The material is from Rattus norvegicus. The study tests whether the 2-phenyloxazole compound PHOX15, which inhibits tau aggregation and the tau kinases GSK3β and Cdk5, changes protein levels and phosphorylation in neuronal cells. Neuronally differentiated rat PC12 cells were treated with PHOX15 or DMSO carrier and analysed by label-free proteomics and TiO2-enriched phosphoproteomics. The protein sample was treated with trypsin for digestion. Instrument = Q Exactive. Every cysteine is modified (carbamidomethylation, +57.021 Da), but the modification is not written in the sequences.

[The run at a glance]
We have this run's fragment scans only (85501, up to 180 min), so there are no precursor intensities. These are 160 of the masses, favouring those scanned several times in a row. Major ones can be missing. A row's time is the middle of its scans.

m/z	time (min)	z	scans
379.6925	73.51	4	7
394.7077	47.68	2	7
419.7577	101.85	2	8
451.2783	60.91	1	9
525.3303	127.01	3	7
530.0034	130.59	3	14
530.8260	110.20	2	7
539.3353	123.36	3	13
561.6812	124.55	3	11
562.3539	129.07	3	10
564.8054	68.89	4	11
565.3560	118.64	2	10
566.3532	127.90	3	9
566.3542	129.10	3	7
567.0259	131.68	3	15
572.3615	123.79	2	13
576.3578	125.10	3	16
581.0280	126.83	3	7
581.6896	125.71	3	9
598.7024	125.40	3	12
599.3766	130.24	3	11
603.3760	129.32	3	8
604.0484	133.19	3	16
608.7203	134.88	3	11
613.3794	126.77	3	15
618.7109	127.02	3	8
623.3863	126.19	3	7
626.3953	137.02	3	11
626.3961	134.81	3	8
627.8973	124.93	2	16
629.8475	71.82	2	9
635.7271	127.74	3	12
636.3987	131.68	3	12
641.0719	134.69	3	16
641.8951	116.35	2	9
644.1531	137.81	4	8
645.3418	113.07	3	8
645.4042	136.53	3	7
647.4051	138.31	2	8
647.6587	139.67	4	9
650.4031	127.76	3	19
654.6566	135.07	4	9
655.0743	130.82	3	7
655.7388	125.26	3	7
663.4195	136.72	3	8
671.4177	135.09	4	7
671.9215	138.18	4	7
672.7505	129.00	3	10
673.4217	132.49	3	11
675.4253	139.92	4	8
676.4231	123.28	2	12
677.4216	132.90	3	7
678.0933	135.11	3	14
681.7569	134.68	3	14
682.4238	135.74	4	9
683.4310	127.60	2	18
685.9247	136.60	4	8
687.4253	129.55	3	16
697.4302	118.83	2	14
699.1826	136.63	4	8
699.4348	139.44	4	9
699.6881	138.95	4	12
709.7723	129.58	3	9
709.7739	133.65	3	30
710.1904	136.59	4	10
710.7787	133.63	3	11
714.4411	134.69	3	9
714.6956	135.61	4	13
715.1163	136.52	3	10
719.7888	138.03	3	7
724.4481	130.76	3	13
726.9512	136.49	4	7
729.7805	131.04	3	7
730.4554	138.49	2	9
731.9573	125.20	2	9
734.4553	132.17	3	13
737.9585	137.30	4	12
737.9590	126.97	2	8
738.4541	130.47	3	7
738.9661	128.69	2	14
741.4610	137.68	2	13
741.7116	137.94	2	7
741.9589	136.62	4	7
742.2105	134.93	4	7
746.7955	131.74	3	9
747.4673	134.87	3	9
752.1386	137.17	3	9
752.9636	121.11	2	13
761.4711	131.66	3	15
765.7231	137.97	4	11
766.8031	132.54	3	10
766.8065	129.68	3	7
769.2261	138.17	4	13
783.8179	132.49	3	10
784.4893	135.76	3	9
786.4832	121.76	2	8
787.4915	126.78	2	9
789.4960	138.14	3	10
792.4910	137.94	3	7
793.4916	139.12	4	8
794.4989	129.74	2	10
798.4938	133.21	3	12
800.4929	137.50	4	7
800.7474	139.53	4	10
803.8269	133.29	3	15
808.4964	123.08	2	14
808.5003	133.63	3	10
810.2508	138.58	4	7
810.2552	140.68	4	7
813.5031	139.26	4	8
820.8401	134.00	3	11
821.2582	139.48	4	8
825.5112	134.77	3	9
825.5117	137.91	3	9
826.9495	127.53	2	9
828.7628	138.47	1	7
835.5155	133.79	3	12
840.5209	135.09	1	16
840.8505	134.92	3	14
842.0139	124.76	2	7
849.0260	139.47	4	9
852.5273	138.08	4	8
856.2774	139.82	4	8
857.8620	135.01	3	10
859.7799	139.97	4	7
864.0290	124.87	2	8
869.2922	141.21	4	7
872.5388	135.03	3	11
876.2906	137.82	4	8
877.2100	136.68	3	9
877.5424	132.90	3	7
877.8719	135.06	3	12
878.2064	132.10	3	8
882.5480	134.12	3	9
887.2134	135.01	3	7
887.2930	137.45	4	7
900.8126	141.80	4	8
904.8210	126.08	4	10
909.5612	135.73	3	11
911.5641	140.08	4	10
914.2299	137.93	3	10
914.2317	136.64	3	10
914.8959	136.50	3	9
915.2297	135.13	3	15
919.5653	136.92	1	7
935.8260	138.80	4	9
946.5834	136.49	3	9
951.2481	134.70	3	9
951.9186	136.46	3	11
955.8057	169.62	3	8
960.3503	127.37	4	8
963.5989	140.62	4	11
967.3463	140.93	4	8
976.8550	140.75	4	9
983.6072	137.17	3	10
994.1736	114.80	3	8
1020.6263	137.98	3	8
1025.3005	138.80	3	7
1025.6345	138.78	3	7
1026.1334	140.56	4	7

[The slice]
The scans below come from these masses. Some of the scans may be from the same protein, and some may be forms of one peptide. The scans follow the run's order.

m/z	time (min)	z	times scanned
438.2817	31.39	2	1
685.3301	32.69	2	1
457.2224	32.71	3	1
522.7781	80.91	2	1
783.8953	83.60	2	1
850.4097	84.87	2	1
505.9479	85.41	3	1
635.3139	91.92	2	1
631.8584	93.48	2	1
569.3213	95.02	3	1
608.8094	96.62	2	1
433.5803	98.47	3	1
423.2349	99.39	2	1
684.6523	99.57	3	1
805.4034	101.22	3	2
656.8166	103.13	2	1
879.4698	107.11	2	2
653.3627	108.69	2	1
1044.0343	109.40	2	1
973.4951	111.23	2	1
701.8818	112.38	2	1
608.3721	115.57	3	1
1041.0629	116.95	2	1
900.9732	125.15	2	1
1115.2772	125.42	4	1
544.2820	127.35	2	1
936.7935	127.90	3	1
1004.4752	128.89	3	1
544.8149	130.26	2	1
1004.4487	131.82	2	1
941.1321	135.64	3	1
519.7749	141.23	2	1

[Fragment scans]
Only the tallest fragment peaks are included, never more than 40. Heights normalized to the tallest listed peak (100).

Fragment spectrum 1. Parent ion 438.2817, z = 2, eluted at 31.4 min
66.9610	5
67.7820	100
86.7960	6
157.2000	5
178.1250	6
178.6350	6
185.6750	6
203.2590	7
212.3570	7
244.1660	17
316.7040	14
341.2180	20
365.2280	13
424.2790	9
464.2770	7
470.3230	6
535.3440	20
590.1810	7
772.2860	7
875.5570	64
Possible sequences:
1. RLHKPPK	95%
Source protein: Alpha-actinin-1 (Actn1, Q9Z1P2)
Labelled peaks:
- 875.5570: p
- 535.3440: b_4
- 341.2180: y_3
- 244.1660: y_2
- 316.7040: b_5 2+
- 365.2280: b_6 2+

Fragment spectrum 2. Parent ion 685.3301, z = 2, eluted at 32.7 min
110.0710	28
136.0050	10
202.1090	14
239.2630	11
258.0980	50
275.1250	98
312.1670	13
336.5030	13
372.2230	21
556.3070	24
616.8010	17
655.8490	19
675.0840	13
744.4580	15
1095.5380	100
Possible sequences:
1. HHPNGTPQEPQK	90%
Source protein: von Willebrand factor A domain-containing protein 5A (Vwa5al1, D4A1U8)
Labelled peaks:
- 1095.5380: y_10
- 275.1250: b_2
- 110.0710: immonium H
- 372.2230: y_3
- 616.8010: y_11 2+

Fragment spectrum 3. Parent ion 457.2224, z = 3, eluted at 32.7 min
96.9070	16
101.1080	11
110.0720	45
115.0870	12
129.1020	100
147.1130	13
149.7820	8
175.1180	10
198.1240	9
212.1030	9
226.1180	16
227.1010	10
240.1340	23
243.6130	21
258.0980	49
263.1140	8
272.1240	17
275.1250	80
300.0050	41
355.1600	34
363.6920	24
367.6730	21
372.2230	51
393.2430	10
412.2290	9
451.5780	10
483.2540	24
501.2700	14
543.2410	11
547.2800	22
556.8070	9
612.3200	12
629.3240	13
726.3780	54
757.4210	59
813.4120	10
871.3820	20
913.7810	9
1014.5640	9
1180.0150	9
Possible sequences:
1. HHPNGTPQEPQK	90%
Source protein: von Willebrand factor A domain-containing protein 5A (Vwa5al1, D4A1U8)
Labelled peaks:
- 129.1020: y_1-H2O
- 275.1250: b_2
- 726.3780: y_6
- 372.2230: y_3
- 110.0720: immonium H
- 355.1600: int. PQE
- 363.6920: y_6 2+
- 483.2540: y_4-H2O
- 243.6130: b_4 2+
- 272.1240: b_5 2+
- 501.2700: y_4
- 147.1130: y_1
- 629.3240: y_5
- 101.1080: immonium K
- 543.2410: b_5

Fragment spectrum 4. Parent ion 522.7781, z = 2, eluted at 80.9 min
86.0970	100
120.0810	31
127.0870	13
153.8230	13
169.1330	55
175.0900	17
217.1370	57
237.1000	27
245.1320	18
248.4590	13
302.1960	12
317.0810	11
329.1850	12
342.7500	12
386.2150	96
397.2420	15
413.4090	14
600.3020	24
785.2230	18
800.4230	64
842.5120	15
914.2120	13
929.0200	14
Possible sequences:
1. IMSIVDPNR	90%
Source protein: Alpha-actinin-1 (Actn1, Q9Z1P2)
Labelled peaks:
- 86.0970: immonium L/I
- 386.2150: y_3
- 800.4230: y_7
- 217.1370: a_2
- 600.3020: y_5
- 245.1320: b_2

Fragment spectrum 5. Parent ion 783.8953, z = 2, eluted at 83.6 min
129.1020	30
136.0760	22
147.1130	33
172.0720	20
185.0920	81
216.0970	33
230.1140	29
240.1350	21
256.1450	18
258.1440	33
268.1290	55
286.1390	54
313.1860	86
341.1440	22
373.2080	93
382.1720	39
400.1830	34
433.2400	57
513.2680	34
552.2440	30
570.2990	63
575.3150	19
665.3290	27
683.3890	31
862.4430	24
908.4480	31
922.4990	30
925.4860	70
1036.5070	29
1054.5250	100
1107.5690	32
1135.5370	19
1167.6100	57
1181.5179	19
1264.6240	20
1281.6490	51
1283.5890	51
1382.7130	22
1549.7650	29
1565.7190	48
Possible sequences:
1. [Acetyl]-AATNLENQLHSAQK	99%
Source protein: Coiled-coil domain containing 92 (Ccdc92, A0ABK0LGU1)
Labelled peaks:
- 1054.5250: y_9
- 185.0920: b_2
- 925.4860: y_8
- 570.2990: y_5
- 433.2400: y_4
- 1167.6100: y_10
- 268.1290: b_3-H2O
- 286.1390: b_3
- 1281.6490: y_11
- 382.1720: b_4-H2O
- 400.1830: b_4
- 513.2680: b_5
- 258.1440: a_3
- 216.0970: int. TN
- 147.1130: y_1
- 683.3890: y_6
- 908.4480: y_8-NH3
- 129.1020: y_1-H2O
- 1036.5070: y_9-H2O
- 1382.7130: y_12
- 1264.6240: y_11-NH3

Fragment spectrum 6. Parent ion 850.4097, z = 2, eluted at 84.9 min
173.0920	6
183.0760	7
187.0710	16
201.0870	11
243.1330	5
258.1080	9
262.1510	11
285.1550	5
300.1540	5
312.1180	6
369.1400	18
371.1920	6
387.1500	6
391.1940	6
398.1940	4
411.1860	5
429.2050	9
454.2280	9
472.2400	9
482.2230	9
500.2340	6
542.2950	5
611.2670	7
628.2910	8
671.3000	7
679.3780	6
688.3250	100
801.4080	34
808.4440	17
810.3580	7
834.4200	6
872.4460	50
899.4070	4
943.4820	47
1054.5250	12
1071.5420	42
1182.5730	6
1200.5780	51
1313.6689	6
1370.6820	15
Possible sequences:
1. EAAVETLSPDEPATNR	90%
Source protein: Tumor suppressor candidate 1 (Tusc1, A0A8I5ZZN7)
Labelled peaks:
- 1200.5780: y_11
- 801.4080: b_8
- 201.0870: b_2
- 482.2230: b_5-H2O
- 472.2400: a_5
- 183.0760: b_2-H2O
- 611.2670: int. PDEPAT
- 1182.5730: y_11-H2O
- 371.1920: b_4
- 500.2340: b_5
- 173.0920: a_2
- 300.1540: int. AVE
- 899.4070: y_8

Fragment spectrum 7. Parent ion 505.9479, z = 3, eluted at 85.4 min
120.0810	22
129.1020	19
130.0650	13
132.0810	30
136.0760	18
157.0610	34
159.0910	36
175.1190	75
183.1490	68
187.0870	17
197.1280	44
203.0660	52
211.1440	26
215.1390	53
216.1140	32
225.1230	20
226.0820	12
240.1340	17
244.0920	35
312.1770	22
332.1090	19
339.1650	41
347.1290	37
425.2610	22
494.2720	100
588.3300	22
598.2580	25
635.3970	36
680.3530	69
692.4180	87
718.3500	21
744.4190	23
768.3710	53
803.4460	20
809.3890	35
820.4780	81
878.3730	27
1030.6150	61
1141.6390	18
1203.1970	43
Possible sequences:
1. ELNEPIQGPLLHR	99%
Source protein: von Willebrand factor A domain-containing protein 5A (Vwa5al1, D4A1U8)
Labelled peaks:
- 692.4180: y_6
- 820.4780: y_7
- 175.1190: y_1
- 1030.6150: y_9
- 215.1390: a_2
- 339.1650: b_3-H2O
- 635.3970: y_5
- 425.2610: y_3
- 312.1770: y_2
- 803.4460: y_7-NH3
- 225.1230: b_2-H2O
- 1141.6390: y_10-H2O
Looks chimeric with: SDEWFATR (2+), giving b_2 203.0660, b_3 332.1090, y_4 494.2720, y_5 680.3530, y_6 809.3890

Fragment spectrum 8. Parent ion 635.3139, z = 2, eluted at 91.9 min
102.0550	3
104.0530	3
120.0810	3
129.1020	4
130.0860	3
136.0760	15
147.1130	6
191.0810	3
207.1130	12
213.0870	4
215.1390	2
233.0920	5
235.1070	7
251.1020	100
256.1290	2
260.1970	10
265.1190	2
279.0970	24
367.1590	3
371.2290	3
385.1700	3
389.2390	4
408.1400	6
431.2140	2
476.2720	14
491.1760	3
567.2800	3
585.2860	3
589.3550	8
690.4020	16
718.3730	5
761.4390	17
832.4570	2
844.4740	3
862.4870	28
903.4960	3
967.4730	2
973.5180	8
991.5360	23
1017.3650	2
Possible sequences:
1. DYETATLSEIK	99%
Source protein: Alpha-actinin-1 (Actn1, Q9Z1P2)
Labelled peaks:
- 251.1020: a_2
- 862.4870: y_8
- 279.0970: b_2
- 991.5360: y_9
- 761.4390: y_7
- 690.4020: y_6
- 136.0760: immonium Y
- 476.2720: y_4
- 260.1970: y_2
- 973.5180: y_9-H2O
- 589.3550: y_5
- 147.1130: y_1
- 408.1400: b_3
- 129.1020: y_1-H2O
- 389.2390: y_3
- 102.0550: immonium E
- 371.2290: y_3-H2O
- 844.4740: y_8-H2O
- 491.1760: b_4-H2O
- 130.0860: y_1-NH3
- 431.2140: int. TLSE
- 215.1390: int. TL

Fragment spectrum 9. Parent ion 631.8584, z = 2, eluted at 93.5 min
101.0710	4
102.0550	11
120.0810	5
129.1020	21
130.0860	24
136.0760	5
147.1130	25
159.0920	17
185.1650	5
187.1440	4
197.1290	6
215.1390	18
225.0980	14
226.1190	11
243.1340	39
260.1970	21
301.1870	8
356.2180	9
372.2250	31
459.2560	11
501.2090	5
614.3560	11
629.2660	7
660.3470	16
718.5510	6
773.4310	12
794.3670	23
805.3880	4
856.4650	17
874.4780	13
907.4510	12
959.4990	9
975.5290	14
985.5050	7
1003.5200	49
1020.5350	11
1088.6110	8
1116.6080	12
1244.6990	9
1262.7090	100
Possible sequences:
1. RNFLELTELK	99%
Source protein: V-type proton ATPase 116 kDa subunit a 1 (Atp6v0a1, P25286)
Labelled peaks:
- 1262.7090: p
- 1003.5200: b_8
- 147.1130: y_1
- 130.0860: y_1-NH3
- 129.1020: y_1-H2O
- 260.1970: y_2
- 856.4650: b_7-H2O
- 660.3470: b_5
- 975.5290: a_8
- 874.4780: b_7
- 773.4310: b_6
- 1116.6080: b_9
- 102.0550: immonium E
- 1088.6110: a_9
- 985.5050: b_8-H2O
- 120.0810: immonium F
Looks chimeric with: IELLGSYDPQK (2+), giving b_2 243.1340, b_3 356.2180, y_3 372.2250, y_7 794.3670, y_8 907.4510, y_9 1020.5350

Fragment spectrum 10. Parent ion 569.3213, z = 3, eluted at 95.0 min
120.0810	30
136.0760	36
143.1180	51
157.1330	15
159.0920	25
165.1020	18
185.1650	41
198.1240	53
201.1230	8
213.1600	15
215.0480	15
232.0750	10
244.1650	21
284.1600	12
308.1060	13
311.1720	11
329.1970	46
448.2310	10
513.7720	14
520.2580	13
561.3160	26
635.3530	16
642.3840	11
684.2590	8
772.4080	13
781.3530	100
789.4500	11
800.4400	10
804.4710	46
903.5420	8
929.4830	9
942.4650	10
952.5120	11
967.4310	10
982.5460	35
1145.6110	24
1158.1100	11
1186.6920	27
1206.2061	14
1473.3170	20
Possible sequences:
1. IVFCPSVVPVNHLPK	90%
Source protein: von Willebrand factor A domain-containing protein 5A (Vwa5al1, D4A1U8)
Labelled peaks:
- 804.4710: y_7
- 185.1650: a_2
- 120.0810: immonium F
- 1186.6920: y_11
- 561.3160: int. PVNHL
- 244.1650: y_2
- 213.1600: b_2
- 520.2580: b_4
- 284.1600: int. PSV
- 311.1720: int. PVN
- 448.2310: int. PVNH
- 903.5420: y_8

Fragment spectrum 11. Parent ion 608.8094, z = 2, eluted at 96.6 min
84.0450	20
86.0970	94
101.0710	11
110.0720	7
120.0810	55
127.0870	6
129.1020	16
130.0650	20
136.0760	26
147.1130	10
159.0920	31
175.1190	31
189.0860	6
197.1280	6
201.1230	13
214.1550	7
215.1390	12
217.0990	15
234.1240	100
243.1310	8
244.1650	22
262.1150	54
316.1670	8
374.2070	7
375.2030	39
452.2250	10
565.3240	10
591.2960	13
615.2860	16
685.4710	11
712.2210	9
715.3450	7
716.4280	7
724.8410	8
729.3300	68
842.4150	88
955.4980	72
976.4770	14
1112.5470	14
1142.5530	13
Possible sequences:
1. NFLINYYNR	99%
Source protein: Sorting nexin-5 (Snx5, B1H267)
Labelled peaks:
- 234.1240: a_2
- 86.0970: immonium L/I
- 842.4150: y_6
- 955.4980: y_7
- 729.3300: y_5
- 120.0810: immonium F
- 262.1150: b_2
- 375.2030: b_3
- 175.1190: y_1
- 136.0760: immonium Y
- 615.2860: y_4
- 452.2250: y_3

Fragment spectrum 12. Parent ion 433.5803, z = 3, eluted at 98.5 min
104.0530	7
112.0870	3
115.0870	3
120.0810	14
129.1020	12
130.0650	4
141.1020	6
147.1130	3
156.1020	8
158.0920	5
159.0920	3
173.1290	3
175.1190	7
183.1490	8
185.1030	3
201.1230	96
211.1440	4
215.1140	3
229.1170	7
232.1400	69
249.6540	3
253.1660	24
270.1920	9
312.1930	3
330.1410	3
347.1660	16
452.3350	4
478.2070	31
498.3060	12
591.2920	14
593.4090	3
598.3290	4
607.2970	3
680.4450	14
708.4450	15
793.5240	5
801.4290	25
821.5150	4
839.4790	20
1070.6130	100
Possible sequences:
1. DILRPILMDGR	99%
Source protein: von Willebrand factor A domain-containing protein 5A (Vwa5al1, D4A1U8)
Labelled peaks:
- 1070.6130: y_9
- 201.1230: a_2
- 232.1400: y_2
- 478.2070: y_4
- 801.4290: y_7
- 347.1660: y_3
- 708.4450: b_6
- 591.2920: y_5
- 680.4450: a_6
- 498.3060: b_4
- 270.1920: int. LR
- 183.1490: int. PI-CO
- 229.1170: b_2
- 104.0530: immonium M
- 175.1190: y_1
- 793.5240: a_7
- 158.0920: y_1-NH3
- 821.5150: b_7
- 211.1440: int. PI
- 112.0870: immonium R-NH3
- 215.1140: y_2-NH3
- 249.6540: b_4 2+
- 330.1410: y_3-NH3

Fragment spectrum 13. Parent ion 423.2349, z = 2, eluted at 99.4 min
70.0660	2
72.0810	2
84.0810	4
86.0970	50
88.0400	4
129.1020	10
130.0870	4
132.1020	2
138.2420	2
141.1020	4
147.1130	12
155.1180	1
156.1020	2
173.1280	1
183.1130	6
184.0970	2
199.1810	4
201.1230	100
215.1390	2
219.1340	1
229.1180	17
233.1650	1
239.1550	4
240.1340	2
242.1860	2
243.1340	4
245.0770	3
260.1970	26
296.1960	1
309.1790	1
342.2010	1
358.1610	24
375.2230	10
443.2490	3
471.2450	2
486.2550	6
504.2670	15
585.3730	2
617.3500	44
Possible sequences:
1. DLLEDLK	98%
Source protein: Annexin A4 (Anxa4, P55260)
Labelled peaks:
- 201.1230: a_2
- 86.0970: immonium L/I
- 617.3500: y_5
- 260.1970: y_2
- 358.1610: int. LED
- 229.1180: b_2
- 504.2670: y_4
- 147.1130: y_1
- 375.2230: y_3
- 129.1020: y_1-H2O
- 486.2550: y_4-H2O
- 88.0400: a_1
- 84.0810: immonium K-NH3
- 243.1340: int. LE
- 130.0870: y_1-NH3
- 443.2490: a_4
- 245.0770: int. ED
- 242.1860: y_2-H2O
- 471.2450: b_4
- 215.1390: int. LE-CO
- 309.1790: y_5 2+
- 342.2010: b_3

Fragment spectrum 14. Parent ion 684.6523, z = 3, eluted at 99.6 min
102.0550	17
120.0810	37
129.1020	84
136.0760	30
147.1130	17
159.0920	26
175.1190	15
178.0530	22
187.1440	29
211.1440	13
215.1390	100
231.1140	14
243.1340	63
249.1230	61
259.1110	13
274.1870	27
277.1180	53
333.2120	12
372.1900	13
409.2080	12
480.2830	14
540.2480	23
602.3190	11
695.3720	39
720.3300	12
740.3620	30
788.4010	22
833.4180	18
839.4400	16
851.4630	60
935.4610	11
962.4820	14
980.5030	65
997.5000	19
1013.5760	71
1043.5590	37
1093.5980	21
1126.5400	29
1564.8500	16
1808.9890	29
Possible sequences:
1. GVTGHEVCNYFWNVDVR	90%
Source protein: Ceramide transfer protein (Cert1, D4ACN6)
Labelled peaks:
- 129.1020: a_2
- 120.0810: immonium F
- 136.0760: immonium Y
- 274.1870: y_2
- 159.0920: immonium W
- 788.4010: y_6
- 102.0550: immonium E
- 175.1190: y_1
- 372.1900: y_3-NH3
- 602.3190: y_5
- 935.4610: y_7
Looks chimeric with: EFIEGVSQFSVK (2+), giving y_1 147.1130, b_2 277.1180, y_3 333.2120, y_4 480.2830, y_6 695.3720, y_8 851.4630, y_9 980.5030

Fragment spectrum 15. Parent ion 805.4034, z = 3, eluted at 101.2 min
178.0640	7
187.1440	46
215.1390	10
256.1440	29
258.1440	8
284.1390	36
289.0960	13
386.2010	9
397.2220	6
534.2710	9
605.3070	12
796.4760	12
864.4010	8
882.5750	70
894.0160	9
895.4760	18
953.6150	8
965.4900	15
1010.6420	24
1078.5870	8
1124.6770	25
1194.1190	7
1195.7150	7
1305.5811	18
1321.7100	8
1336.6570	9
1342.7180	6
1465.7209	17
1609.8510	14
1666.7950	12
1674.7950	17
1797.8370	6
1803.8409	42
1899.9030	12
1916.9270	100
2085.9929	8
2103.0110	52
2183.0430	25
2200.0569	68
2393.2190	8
Possible sequences:
1. TIPWLENRVPENTMQAMQQK	90%
Source protein: Alpha-actinin-1 (Actn1, Q9Z1P2)
Labelled peaks:
- 1916.9270: y_16
- 2200.0569: y_18
- 2103.0110: y_17
- 187.1440: a_2
- 1803.8409: y_15
- 284.1390: int. PW
- 256.1440: int. PW-CO
- 2183.0430: y_18-NH3
- 1305.5811: y_11
- 1674.7950: y_14
- 605.3070: y_5
- 1899.9030: y_16-NH3
- 215.1390: b_2
- 386.2010: y_3-NH3
- 534.2710: y_4
- 258.1440: y_2-NH3
- 864.4010: y_7
- 2085.9929: y_17-NH3
- 397.2220: int. IPW
Looks chimeric with: GNENANGAPAITLLVR (2+), giving y_8 882.5750, y_9 953.6150, y_11 1124.6770, y_12 1195.7150

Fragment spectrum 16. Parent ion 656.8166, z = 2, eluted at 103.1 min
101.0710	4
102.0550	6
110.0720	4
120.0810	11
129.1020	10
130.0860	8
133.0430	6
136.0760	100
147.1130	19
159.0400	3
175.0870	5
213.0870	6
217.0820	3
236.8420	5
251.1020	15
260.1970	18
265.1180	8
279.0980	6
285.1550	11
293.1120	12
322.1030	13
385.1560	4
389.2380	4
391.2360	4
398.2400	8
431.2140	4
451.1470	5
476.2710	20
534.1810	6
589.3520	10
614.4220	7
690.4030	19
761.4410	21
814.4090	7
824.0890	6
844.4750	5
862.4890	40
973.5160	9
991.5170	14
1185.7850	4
Relative to scan 8, the neutral mass is about 43.01 Da heavier. The peaks in common include scan 8's y_1, y_2, y_3, y_4, y_5, y_6, y_7 and y_8. Shifted by that mass: scan 8's b_2 to 322.1030, b_3 to 451.1470.
Possible sequences:
1. [Carbamyl]-DYETATLSEIK	85%
2. other	15%
Source protein: Alpha-actinin-1 (Actn1, Q9Z1P2)
Labelled peaks:
- 136.0760: immonium Y
- 862.4890: y_8
- 761.4410: y_7
- 476.2710: y_4
- 690.4030: y_6
- 147.1130: y_1
- 260.1970: y_2
- 322.1030: b_2
- 293.1120: int. YE
- 129.1020: y_1-H2O
- 589.3520: y_5
- 973.5160: y_9-H2O
- 130.0860: y_1-NH3
- 265.1180: int. YE-CO
- 102.0550: immonium E
- 534.1810: b_4-H2O
- 451.1470: b_3
- 844.4750: y_8-H2O
- 389.2380: y_3
- 431.2140: int. TLSE
- 217.0820: int. SE
- 159.0400: b_1

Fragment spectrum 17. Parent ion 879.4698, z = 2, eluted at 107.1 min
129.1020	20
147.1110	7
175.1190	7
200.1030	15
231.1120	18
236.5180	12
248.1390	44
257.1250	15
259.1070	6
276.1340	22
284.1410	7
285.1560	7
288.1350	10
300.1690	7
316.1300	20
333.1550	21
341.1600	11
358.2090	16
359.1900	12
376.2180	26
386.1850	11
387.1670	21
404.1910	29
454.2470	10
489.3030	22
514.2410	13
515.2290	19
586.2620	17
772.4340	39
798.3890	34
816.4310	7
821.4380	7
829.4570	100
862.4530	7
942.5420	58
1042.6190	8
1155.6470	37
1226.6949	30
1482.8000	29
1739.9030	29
Possible sequences:
1. QFGAQANVIGPWIQTK	99%
Source protein: Alpha-actinin-1 (Actn1, Q9Z1P2)
Labelled peaks:
- 829.4570: y_7
- 942.5420: y_8
- 248.1390: a_2
- 772.4340: y_6
- 1155.6470: y_10
- 798.3890: b_8-H2O
- 1226.6949: y_11
- 1482.8000: y_14
- 404.1910: b_4
- 376.2180: y_3
- 276.1340: b_2
- 489.3030: y_4
- 387.1670: b_4-NH3
- 333.1550: b_3
- 129.1020: y_1-H2O
- 316.1300: b_3-NH3
- 515.2290: b_5-NH3
- 586.2620: b_6-NH3
- 358.2090: y_3-H2O
- 257.1250: int. GAQ
- 200.1030: int. AQ
- 514.2410: b_5-H2O
- 359.1900: y_3-NH3
- 341.1600: int. GPW
- 386.1850: b_4-H2O
- 454.2470: int. IGPW
- 284.1410: int. PW
- 147.1110: y_1
- 300.1690: int. WI
- 285.1560: int. ANV
- 259.1070: b_2-NH3

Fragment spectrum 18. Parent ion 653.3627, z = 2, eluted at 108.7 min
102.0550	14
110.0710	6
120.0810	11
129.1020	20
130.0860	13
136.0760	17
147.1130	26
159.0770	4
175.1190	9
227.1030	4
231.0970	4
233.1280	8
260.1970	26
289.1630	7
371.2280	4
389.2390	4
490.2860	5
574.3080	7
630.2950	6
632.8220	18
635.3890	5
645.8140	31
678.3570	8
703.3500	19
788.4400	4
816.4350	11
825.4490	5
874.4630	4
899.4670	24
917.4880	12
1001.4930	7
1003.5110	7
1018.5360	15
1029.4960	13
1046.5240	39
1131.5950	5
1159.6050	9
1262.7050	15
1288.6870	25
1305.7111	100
Compared with scan 9, the neutral mass is about 43.01 Da heavier. Shared peaks include that scan's y_1 and y_2. Moved by the same mass: that scan's b_5 to 703.3500, b_6 to 816.4350, b_7 to 917.4880, b_8 to 1046.5240, b_9 to 1159.6050.
Possible sequences:
1. [Carbamyl]-RNFLELTELK	70%
2. other	30%
Source protein: V-type proton ATPase 116 kDa subunit a 1 (Atp6v0a1, P25286), if the peptide is right
Labelled peaks:
- 1305.7111: p
- 1046.5240: b_8
- 147.1130: y_1
- 260.1970: y_2
- 899.4670: b_7-H2O
- 129.1020: y_1-H2O
- 703.3500: b_5
- 1018.5360: a_8
- 102.0550: immonium E
- 1029.4960: b_8-NH3
- 130.0860: y_1-NH3
- 917.4880: b_7
- 120.0810: immonium F
- 816.4350: b_6
- 1159.6050: b_9
- 574.3080: b_4
- 490.2860: y_4
- 371.2280: y_3-H2O
- 389.2390: y_3
- 788.4400: a_6

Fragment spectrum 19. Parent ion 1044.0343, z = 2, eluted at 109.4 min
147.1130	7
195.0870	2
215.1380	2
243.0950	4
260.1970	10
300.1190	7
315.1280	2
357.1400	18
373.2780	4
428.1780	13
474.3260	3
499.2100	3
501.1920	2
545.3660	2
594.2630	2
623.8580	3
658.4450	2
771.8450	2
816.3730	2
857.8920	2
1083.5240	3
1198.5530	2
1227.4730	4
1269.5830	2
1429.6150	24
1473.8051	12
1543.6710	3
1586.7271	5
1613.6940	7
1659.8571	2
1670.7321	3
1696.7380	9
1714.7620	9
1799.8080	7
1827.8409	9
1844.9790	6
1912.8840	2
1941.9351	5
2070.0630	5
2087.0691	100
Possible sequences:
1. [Acetyl]-AEGGAADLDTQRSDIATLLK	99%
Source protein: Ubiquitin carboxyl-terminal hydrolase 15 (Usp15, Q9R085)
Labelled peaks:
- 1429.6150: b_14
- 357.1400: b_4
- 428.1780: b_5
- 1473.8051: y_13
- 260.1970: y_2
- 1827.8409: b_18
- 1696.7380: b_17-H2O
- 1714.7620: b_17
- 147.1130: y_1
- 300.1190: b_3
- 1844.9790: y_18
- 373.2780: y_3
- 243.0950: b_2
- 474.3260: y_4
- 499.2100: b_6
- 315.1280: int. EGGA
- 771.8450: b_15 2+
- 658.4450: y_6
- 1659.8571: y_15
- 545.3660: y_5
- 857.8920: b_17 2+
- 215.1380: int. TL

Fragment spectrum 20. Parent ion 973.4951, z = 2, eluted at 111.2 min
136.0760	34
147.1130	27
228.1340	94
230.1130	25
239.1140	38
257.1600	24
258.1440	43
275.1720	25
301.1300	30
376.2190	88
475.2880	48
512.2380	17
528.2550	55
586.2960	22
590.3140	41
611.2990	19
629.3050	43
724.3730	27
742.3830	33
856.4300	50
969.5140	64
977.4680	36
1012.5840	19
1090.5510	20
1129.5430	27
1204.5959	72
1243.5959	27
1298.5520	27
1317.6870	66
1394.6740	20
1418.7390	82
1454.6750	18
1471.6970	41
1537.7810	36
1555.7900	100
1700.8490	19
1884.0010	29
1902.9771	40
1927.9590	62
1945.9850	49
Possible sequences:
1. [Carbamyl]-AIYHTLNLCNIDVTQK	85%
2. other	15%
Source protein: V-type proton ATPase 116 kDa subunit a 1 (Atp6v0a1, P25286)
Labelled peaks:
- 1555.7900: y_13
- 228.1340: b_2
- 376.2190: y_3
- 1418.7390: y_12
- 1204.5959: y_10
- 1317.6870: y_11
- 969.5140: b_8
- 528.2550: b_4
- 856.4300: b_7
- 1945.9850: p
- 475.2880: y_4
- 629.3050: b_5
- 258.1440: y_2-NH3
- 590.3140: y_5
- 1471.6970: b_12
- 239.1140: int. HT
- 977.4680: y_8
- 1537.7810: y_13-H2O
- 136.0760: immonium Y
- 742.3830: b_6
- 301.1300: int. YH
- 724.3730: b_6-H2O
- 1129.5430: b_9
- 147.1130: y_1
- 1243.5959: b_10
- 230.1130: int. TQ
- 275.1720: y_2
- 257.1600: y_2-H2O
- 1090.5510: y_9
- 611.2990: b_5-H2O
- 1700.8490: y_14-H2O
- 1454.6750: b_12-NH3

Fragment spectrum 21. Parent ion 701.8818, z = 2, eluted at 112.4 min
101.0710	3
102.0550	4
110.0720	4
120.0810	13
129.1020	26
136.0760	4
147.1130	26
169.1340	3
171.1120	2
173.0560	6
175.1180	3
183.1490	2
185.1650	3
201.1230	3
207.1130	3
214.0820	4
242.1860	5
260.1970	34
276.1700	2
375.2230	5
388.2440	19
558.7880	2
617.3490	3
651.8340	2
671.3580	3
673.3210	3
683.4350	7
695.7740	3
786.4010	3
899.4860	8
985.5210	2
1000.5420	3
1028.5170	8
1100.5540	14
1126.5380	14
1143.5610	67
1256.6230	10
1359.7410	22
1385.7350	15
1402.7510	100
Relative to scan 13, the neutral mass is about 557.29 Da heavier. The peaks in common include that scan's y_1, y_2, y_3 and y_5. Moved by the same mass: scan 13's b_2 to 786.4010 (b_7 here), b_3 to 899.4860 (b_8 here), b_4 to 1028.5170 (b_9 here).
Possible sequences:
1. [Carbamyl]-STIGRDLLEDLK	90%
Source protein: Annexin A4 (Anxa4, P55260)
Labelled peaks:
- 1402.7510: p
- 1143.5610: b_10
- 260.1970: y_2
- 129.1020: y_1-H2O
- 147.1130: y_1
- 1126.5380: b_10-NH3
- 1256.6230: b_11
- 899.4860: b_8
- 1028.5170: b_9
- 375.2230: y_3
- 242.1860: y_2-H2O
- 214.0820: b_2-H2O
- 102.0550: immonium E
- 673.3210: b_6
- 617.3490: y_5
- 786.4010: b_7
- 1000.5420: a_9

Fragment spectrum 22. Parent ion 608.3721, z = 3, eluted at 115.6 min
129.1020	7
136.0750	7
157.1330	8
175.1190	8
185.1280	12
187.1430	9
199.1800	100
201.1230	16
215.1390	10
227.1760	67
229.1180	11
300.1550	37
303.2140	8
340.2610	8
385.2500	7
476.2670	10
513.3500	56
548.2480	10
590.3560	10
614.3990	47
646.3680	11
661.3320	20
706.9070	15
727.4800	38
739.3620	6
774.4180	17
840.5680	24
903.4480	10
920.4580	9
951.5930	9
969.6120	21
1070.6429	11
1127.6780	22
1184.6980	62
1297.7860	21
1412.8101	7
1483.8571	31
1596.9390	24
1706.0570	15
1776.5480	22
Possible sequences:
1. LLLADLGGTELLTPLRK	99%
Source protein: von Willebrand factor A domain-containing protein 5A (Vwa5al1, D4A1U8)
Labelled peaks:
- 199.1800: a_2
- 227.1760: b_2
- 1184.6980: y_11
- 513.3500: y_4
- 614.3990: y_5
- 727.4800: y_6
- 300.1550: int. LAD
- 1483.8571: y_14
- 840.5680: y_7
- 1596.9390: y_15
- 1127.6780: y_10
- 969.6120: y_8
- 1297.7860: y_12
- 201.1230: int. DL-CO
- 706.9070: y_13 2+
- 185.1280: int. LA
- 1070.6429: y_9
- 229.1180: int. DL
- 215.1390: int. LT
- 187.1430: int. LT-CO
- 951.5930: y_8-H2O
- 303.2140: y_2
- 157.1330: int. LA-CO
- 340.2610: b_3
- 129.1020: y_1-H2O
- 1412.8101: y_13

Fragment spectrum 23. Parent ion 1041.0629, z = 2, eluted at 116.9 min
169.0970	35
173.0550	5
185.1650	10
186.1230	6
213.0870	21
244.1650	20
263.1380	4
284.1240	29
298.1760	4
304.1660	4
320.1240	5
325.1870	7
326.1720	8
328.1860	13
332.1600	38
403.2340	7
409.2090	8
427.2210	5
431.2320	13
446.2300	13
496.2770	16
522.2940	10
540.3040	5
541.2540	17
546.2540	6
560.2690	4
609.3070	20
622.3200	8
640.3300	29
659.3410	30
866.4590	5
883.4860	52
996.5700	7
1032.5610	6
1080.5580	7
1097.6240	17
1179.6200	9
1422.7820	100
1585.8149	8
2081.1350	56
Possible sequences:
1. VLDPAYPDITLPLNSEVPK	90%
Source protein: Ubiquitin conjugation factor E4 (Ube4b, A0A8I6GAW9)
Labelled peaks:
- 1422.7820: y_13
- 883.4860: y_8
- 332.1600: int. PAY
- 169.0970: int. PA
- 659.3410: b_6
- 640.3300: int. PLNSEV
- 284.1240: int. DPA
- 213.0870: int. DP
- 244.1650: y_2
- 1097.6240: y_10
- 496.2770: b_5
- 328.1860: b_3
- 185.1650: a_2
- 326.1720: int. LDP
- 996.5700: y_9
- 325.1870: int. PLN
- 866.4590: y_8-NH3
- 427.2210: int. PDIT
- 540.3040: y_10-H2O 2+

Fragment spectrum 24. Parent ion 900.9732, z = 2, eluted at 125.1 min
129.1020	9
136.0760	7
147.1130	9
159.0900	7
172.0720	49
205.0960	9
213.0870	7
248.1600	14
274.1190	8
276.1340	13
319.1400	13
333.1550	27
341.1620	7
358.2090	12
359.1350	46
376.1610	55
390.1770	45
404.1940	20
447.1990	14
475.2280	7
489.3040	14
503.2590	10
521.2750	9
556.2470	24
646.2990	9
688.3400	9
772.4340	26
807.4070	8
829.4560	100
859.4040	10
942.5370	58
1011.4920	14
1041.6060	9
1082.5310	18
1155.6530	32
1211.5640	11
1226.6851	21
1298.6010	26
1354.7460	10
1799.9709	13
Relative to scan 17, the neutral mass is about 43.01 Da heavier. Shared peaks include scan 17's y_1, y_4, y_6, y_7, y_8, y_10 and y_11. Shifted by that mass: scan 17's b_2 to 319.1400, b_3 to 376.1610, b_4 to 447.1990.
Possible sequences:
1. [Carbamyl]-QFGAQANVIGPWIQTK	90%
Source protein: Alpha-actinin-1 (Actn1, Q9Z1P2)
Labelled peaks:
- 829.4560: y_7
- 942.5370: y_8
- 376.1610: b_3
- 172.0720: b_1
- 359.1350: b_3-NH3
- 1155.6530: y_10
- 772.4340: y_6
- 1226.6851: y_11
- 404.1940: int. FGAQ
- 248.1600: y_2
- 1011.4920: b_10-H2O
- 447.1990: b_4
- 489.3040: y_4
- 276.1340: int. FGA
- 319.1400: b_2
- 358.2090: y_3-H2O
- 859.4040: b_8
- 1354.7460: y_12
- 646.2990: b_6
- 1041.6060: y_9
- 147.1130: y_1
- 205.0960: int. FG
- 129.1020: y_1-H2O
- 341.1620: int. GPW
- 159.0900: immonium W

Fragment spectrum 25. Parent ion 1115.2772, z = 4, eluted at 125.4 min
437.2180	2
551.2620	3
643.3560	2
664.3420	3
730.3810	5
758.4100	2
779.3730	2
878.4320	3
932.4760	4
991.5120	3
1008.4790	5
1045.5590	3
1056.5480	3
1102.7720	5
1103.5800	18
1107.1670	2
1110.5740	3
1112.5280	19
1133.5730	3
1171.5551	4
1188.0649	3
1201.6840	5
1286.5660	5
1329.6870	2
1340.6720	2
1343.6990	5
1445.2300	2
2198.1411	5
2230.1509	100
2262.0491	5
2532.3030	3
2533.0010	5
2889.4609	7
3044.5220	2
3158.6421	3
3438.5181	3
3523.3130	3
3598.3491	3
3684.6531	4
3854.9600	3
Possible sequences: unknown

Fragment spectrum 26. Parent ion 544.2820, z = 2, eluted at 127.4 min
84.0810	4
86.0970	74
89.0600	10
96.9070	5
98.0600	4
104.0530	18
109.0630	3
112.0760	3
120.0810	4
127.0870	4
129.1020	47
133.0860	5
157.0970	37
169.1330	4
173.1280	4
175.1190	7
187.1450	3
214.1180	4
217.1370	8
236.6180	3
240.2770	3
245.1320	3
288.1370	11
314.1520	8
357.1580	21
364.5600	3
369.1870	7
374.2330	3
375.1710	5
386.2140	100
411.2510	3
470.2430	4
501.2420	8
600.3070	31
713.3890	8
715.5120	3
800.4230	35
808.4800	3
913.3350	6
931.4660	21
Compared with scan 4, the neutral mass is about 43.01 Da heavier. The peaks in common include scan 4's y_3, y_5 and y_7. Shifted by that mass: scan 4's b_2 to 288.1370.
Possible sequences:
1. [Carbamyl]-IMSIVDPNR	90%
Source protein: Alpha-actinin-1 (Actn1, Q9Z1P2)
Labelled peaks:
- 386.2140: y_3
- 86.0970: immonium L/I
- 129.1020: a_1
- 157.0970: b_1
- 800.4230: y_7
- 600.3070: y_5
- 931.4660: y_8
- 357.1580: b_3-H2O
- 104.0530: immonium M
- 288.1370: b_2
- 713.3890: y_6
- 501.2420: y_4
- 369.1870: y_3-NH3
- 175.1190: y_1
- 375.1710: b_3
- 470.2430: b_4-H2O

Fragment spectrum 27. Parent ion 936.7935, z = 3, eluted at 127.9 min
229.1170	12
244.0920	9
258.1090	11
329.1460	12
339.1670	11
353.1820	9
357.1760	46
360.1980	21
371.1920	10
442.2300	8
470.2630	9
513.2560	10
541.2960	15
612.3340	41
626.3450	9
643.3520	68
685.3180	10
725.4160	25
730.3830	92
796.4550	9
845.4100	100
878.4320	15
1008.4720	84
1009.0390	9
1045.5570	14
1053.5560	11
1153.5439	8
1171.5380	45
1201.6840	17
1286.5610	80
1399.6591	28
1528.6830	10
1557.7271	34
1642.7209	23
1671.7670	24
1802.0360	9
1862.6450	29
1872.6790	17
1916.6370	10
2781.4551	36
Possible sequences:
1. VEQIAAIAQELNELDYYDSPSVNAR	99%
Source protein: Alpha-actinin-1 (Actn1, Q9Z1P2)
Labelled peaks:
- 845.4100: y_8
- 730.3830: y_7
- 1008.4720: y_9
- 1286.5610: y_11
- 643.3520: y_6
- 357.1760: b_3
- 1171.5380: y_10
- 612.3340: b_6
- 725.4160: b_7
- 1642.7209: y_14
- 360.1980: y_3
- 541.2960: b_5
- 329.1460: int. AQE
- 229.1170: b_2
- 1053.5560: b_10
- 339.1670: b_3-H2O
- 258.1090: int. EQ
- 371.1920: int. EQI
- 1528.6830: y_13
- 470.2630: b_4
- 796.4550: b_8
- 244.0920: int. NE
- 353.1820: int. EQI-H2O
- 442.2300: int. EQIA

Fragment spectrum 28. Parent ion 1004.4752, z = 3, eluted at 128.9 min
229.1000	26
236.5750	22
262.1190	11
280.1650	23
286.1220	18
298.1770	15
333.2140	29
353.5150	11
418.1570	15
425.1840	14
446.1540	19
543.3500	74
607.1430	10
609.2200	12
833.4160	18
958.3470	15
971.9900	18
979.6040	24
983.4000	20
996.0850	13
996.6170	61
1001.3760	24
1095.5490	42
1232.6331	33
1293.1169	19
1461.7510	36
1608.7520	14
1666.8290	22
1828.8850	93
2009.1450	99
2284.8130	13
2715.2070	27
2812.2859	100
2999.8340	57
Possible sequences:
1. SLPMGCYFNIYGFGATHEEFFPISVK	90%
Source protein: von Willebrand factor A domain-containing protein 5A (Vwa5al1, D4A1U8)
Labelled peaks:
- 1828.8850: y_16
- 543.3500: y_5
- 1461.7510: y_13
- 1232.6331: y_10
- 333.2140: y_3
- 280.1650: b_3-H2O
- 446.1540: int. PMGC
- 286.1220: int. PMG
- 833.4160: y_15 2+
- 298.1770: b_3
- 425.1840: int. YFN
- 609.2200: int. PMGCY
- 262.1190: int. GFG

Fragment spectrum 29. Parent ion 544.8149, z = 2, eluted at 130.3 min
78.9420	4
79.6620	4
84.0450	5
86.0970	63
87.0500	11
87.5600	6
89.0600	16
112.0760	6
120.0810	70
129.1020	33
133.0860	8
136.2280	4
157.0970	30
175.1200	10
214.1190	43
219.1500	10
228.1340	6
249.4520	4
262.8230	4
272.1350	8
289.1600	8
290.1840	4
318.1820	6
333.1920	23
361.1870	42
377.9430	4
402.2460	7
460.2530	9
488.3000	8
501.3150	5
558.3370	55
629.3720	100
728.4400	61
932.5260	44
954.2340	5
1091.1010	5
Possible sequences:
1. [Carbamyl]-LGFVAGVINR	90%
Source protein: V-type proton ATPase 116 kDa subunit a 1 (Atp6v0a1, P25286)
Labelled peaks:
- 629.3720: y_6
- 120.0810: immonium F
- 86.0970: immonium L/I
- 728.4400: y_7
- 558.3370: y_5
- 932.5260: y_9
- 214.1190: b_2
- 361.1870: b_3
- 129.1020: a_1
- 157.0970: b_1
- 333.1920: a_3
- 175.1200: y_1
- 460.2530: b_4
- 272.1350: y_2-NH3
- 289.1600: y_2
- 402.2460: y_3
- 318.1820: int. FVA
- 228.1340: int. IN
- 501.3150: y_4

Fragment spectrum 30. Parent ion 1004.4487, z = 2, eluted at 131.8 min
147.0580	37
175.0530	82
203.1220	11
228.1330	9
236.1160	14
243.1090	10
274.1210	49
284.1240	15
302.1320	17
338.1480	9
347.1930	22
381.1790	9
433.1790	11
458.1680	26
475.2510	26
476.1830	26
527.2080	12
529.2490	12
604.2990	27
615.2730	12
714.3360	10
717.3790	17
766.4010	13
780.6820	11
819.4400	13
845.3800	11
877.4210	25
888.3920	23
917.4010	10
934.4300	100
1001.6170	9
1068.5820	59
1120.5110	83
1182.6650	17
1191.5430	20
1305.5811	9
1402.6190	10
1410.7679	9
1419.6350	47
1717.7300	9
Possible sequences:
1. [Carbamyl]-MVSDINNAWGCLEQAEK	85%
2. other	15%
Source protein: Alpha-actinin-1 (Actn1, Q9Z1P2)
Labelled peaks:
- 934.4300: y_8
- 1120.5110: y_9
- 175.0530: b_1
- 274.1210: b_2
- 1419.6350: y_12
- 147.0580: a_1
- 604.2990: y_5
- 476.1830: b_4
- 475.2510: y_4
- 458.1680: b_4-H2O
- 877.4210: y_7
- 888.3920: b_8
- 347.1930: y_3
- 1191.5430: y_10
- 717.3790: y_6
- 1402.6190: y_12-NH3
- 917.4010: y_8-NH3
- 1305.5811: y_11
- 228.1330: int. IN
- 1717.7300: y_15-NH3

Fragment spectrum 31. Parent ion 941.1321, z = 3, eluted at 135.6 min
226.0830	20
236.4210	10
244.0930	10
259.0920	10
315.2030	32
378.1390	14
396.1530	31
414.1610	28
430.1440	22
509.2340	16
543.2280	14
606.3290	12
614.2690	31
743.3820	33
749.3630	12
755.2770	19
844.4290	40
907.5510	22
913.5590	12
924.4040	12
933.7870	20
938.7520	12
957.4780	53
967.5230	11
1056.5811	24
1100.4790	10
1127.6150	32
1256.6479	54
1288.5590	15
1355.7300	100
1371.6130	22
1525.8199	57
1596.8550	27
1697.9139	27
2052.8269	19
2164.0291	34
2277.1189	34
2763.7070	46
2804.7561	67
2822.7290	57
Possible sequences:
1. ENSTLNCASFTAGIVEAVLTHSGFPAK	99%
Source protein: Trafficking protein particle complex subunit 5 (Trappc5, B0BNE3)
Labelled peaks:
- 1355.7300: y_13
- 1525.8199: y_15
- 1256.6479: y_12
- 844.4290: y_8
- 2277.1189: y_22
- 743.3820: y_7
- 315.2030: y_3
- 1127.6150: y_11
- 414.1610: b_4-H2O
- 1596.8550: y_16
- 1697.9139: y_17
- 1056.5811: y_10
- 226.0830: b_2-H2O
- 606.3290: y_6
- 244.0930: b_2

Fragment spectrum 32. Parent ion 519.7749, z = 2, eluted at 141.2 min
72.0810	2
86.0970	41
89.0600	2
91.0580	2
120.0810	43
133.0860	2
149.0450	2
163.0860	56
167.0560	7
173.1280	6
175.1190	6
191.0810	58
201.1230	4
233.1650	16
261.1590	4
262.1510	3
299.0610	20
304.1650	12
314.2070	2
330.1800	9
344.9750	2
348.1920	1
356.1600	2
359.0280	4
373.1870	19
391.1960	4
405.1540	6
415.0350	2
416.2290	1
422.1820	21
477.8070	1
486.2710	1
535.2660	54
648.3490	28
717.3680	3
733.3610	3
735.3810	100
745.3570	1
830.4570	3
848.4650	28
Possible sequences:
1. [Carbamyl]-FLSILCSR	85%
2. other	15%
Source protein: Annexin A4 (Anxa4, P55260)
Labelled peaks:
- 735.3810: y_6
- 191.0810: b_1
- 163.0860: a_1
- 535.2660: y_4
- 120.0810: immonium F
- 86.0970: immonium L/I
- 848.4650: y_7
- 648.3490: y_5
- 422.1820: y_3
- 373.1870: b_3-H2O
- 304.1650: b_2
- 175.1190: y_1
- 173.1280: int. LS-CO
- 405.1540: y_3-NH3
- 201.1230: int. LS
- 391.1960: b_3
- 262.1510: y_2
- 717.3680: y_6-H2O
- 830.4570: y_7-H2O
- 314.2070: int. LSI
- 486.2710: b_4-H2O

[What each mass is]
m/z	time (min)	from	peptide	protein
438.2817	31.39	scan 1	RLHKPPK	Actn1
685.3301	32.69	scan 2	HHPNGTPQEPQK	Vwa5al1
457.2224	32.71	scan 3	HHPNGTPQEPQK	Vwa5al1
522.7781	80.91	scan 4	IMSIVDPNR	Actn1
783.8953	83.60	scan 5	[Acetyl]-AATNLENQLHSAQK	Ccdc92
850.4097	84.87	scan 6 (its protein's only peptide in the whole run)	EAAVETLSPDEPATNR	Tusc1 (rests on one peptide)
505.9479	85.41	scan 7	ELNEPIQGPLLHR	Vwa5al1
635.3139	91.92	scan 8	DYETATLSEIK	Actn1
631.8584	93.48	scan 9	RNFLELTELK	Atp6v0a1
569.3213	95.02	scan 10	IVFCPSVVPVNHLPK	Vwa5al1
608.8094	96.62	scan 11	NFLINYYNR	Snx5
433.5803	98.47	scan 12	DILRPILMDGR	Vwa5al1
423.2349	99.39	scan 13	DLLEDLK	Anxa4
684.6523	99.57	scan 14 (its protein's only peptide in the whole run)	GVTGHEVCNYFWNVDVR	Cert1 (rests on one peptide)
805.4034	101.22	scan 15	TIPWLENRVPENTMQAMQQK	Actn1
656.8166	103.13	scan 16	[Carbamyl]-DYETATLSEIK	Actn1
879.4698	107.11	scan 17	QFGAQANVIGPWIQTK	Actn1
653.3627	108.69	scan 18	[Carbamyl]-RNFLELTELK (uncertain)	Atp6v0a1, if the peptide is right
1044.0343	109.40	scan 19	[Acetyl]-AEGGAADLDTQRSDIATLLK	Usp15
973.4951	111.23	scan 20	[Carbamyl]-AIYHTLNLCNIDVTQK	Atp6v0a1
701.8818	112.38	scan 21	[Carbamyl]-STIGRDLLEDLK	Anxa4
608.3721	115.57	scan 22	LLLADLGGTELLTPLRK	Vwa5al1
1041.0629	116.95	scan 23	VLDPAYPDITLPLNSEVPK	Ube4b
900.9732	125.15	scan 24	[Carbamyl]-QFGAQANVIGPWIQTK	Actn1
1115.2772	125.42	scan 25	not assigned	-
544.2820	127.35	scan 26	[Carbamyl]-IMSIVDPNR	Actn1
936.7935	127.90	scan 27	VEQIAAIAQELNELDYYDSPSVNAR	Actn1
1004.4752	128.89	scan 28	SLPMGCYFNIYGFGATHEEFFPISVK	Vwa5al1
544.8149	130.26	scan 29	[Carbamyl]-LGFVAGVINR	Atp6v0a1
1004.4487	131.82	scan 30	[Carbamyl]-MVSDINNAWGCLEQAEK	Actn1
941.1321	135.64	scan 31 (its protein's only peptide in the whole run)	ENSTLNCASFTAGIVEAVLTHSGFPAK	Trappc5 (rests on one peptide)
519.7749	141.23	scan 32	[Carbamyl]-FLSILCSR	Anxa4

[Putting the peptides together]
- Scans 1, 4, 8, 15, 16, 17, 24, 26, 27 and 30: 7 peptides of Alpha-actinin-1 (Actn1, Q9Z1P2). These scans cover residues 293-312, 321-327, 360-376, 421-431, 451-475, 634-649 and 795-803 of its 892 residues.
- Scans 2, 3, 7, 10, 12, 22 and 28: 6 peptides of von Willebrand factor A domain-containing protein 5A (Vwa5al1, D4A1U8). These scans cover residues 436-461, 476-492, 711-734, 745-759 and 765-776 of its 915 residues.
- Scans 9, 20 and 29: 3 peptides of V-type proton ATPase 116 kDa subunit a 1 (Atp6v0a1, P25286). These scans cover residues 120-129, 168-177 and 302-317 of its 838 residues. Scan 18 may belong here too.
- Scans 13, 21 and 32: 3 peptides of Annexin A4 (Anxa4, P55260). These scans cover residues 58-69 and 193-200 of its 319 residues.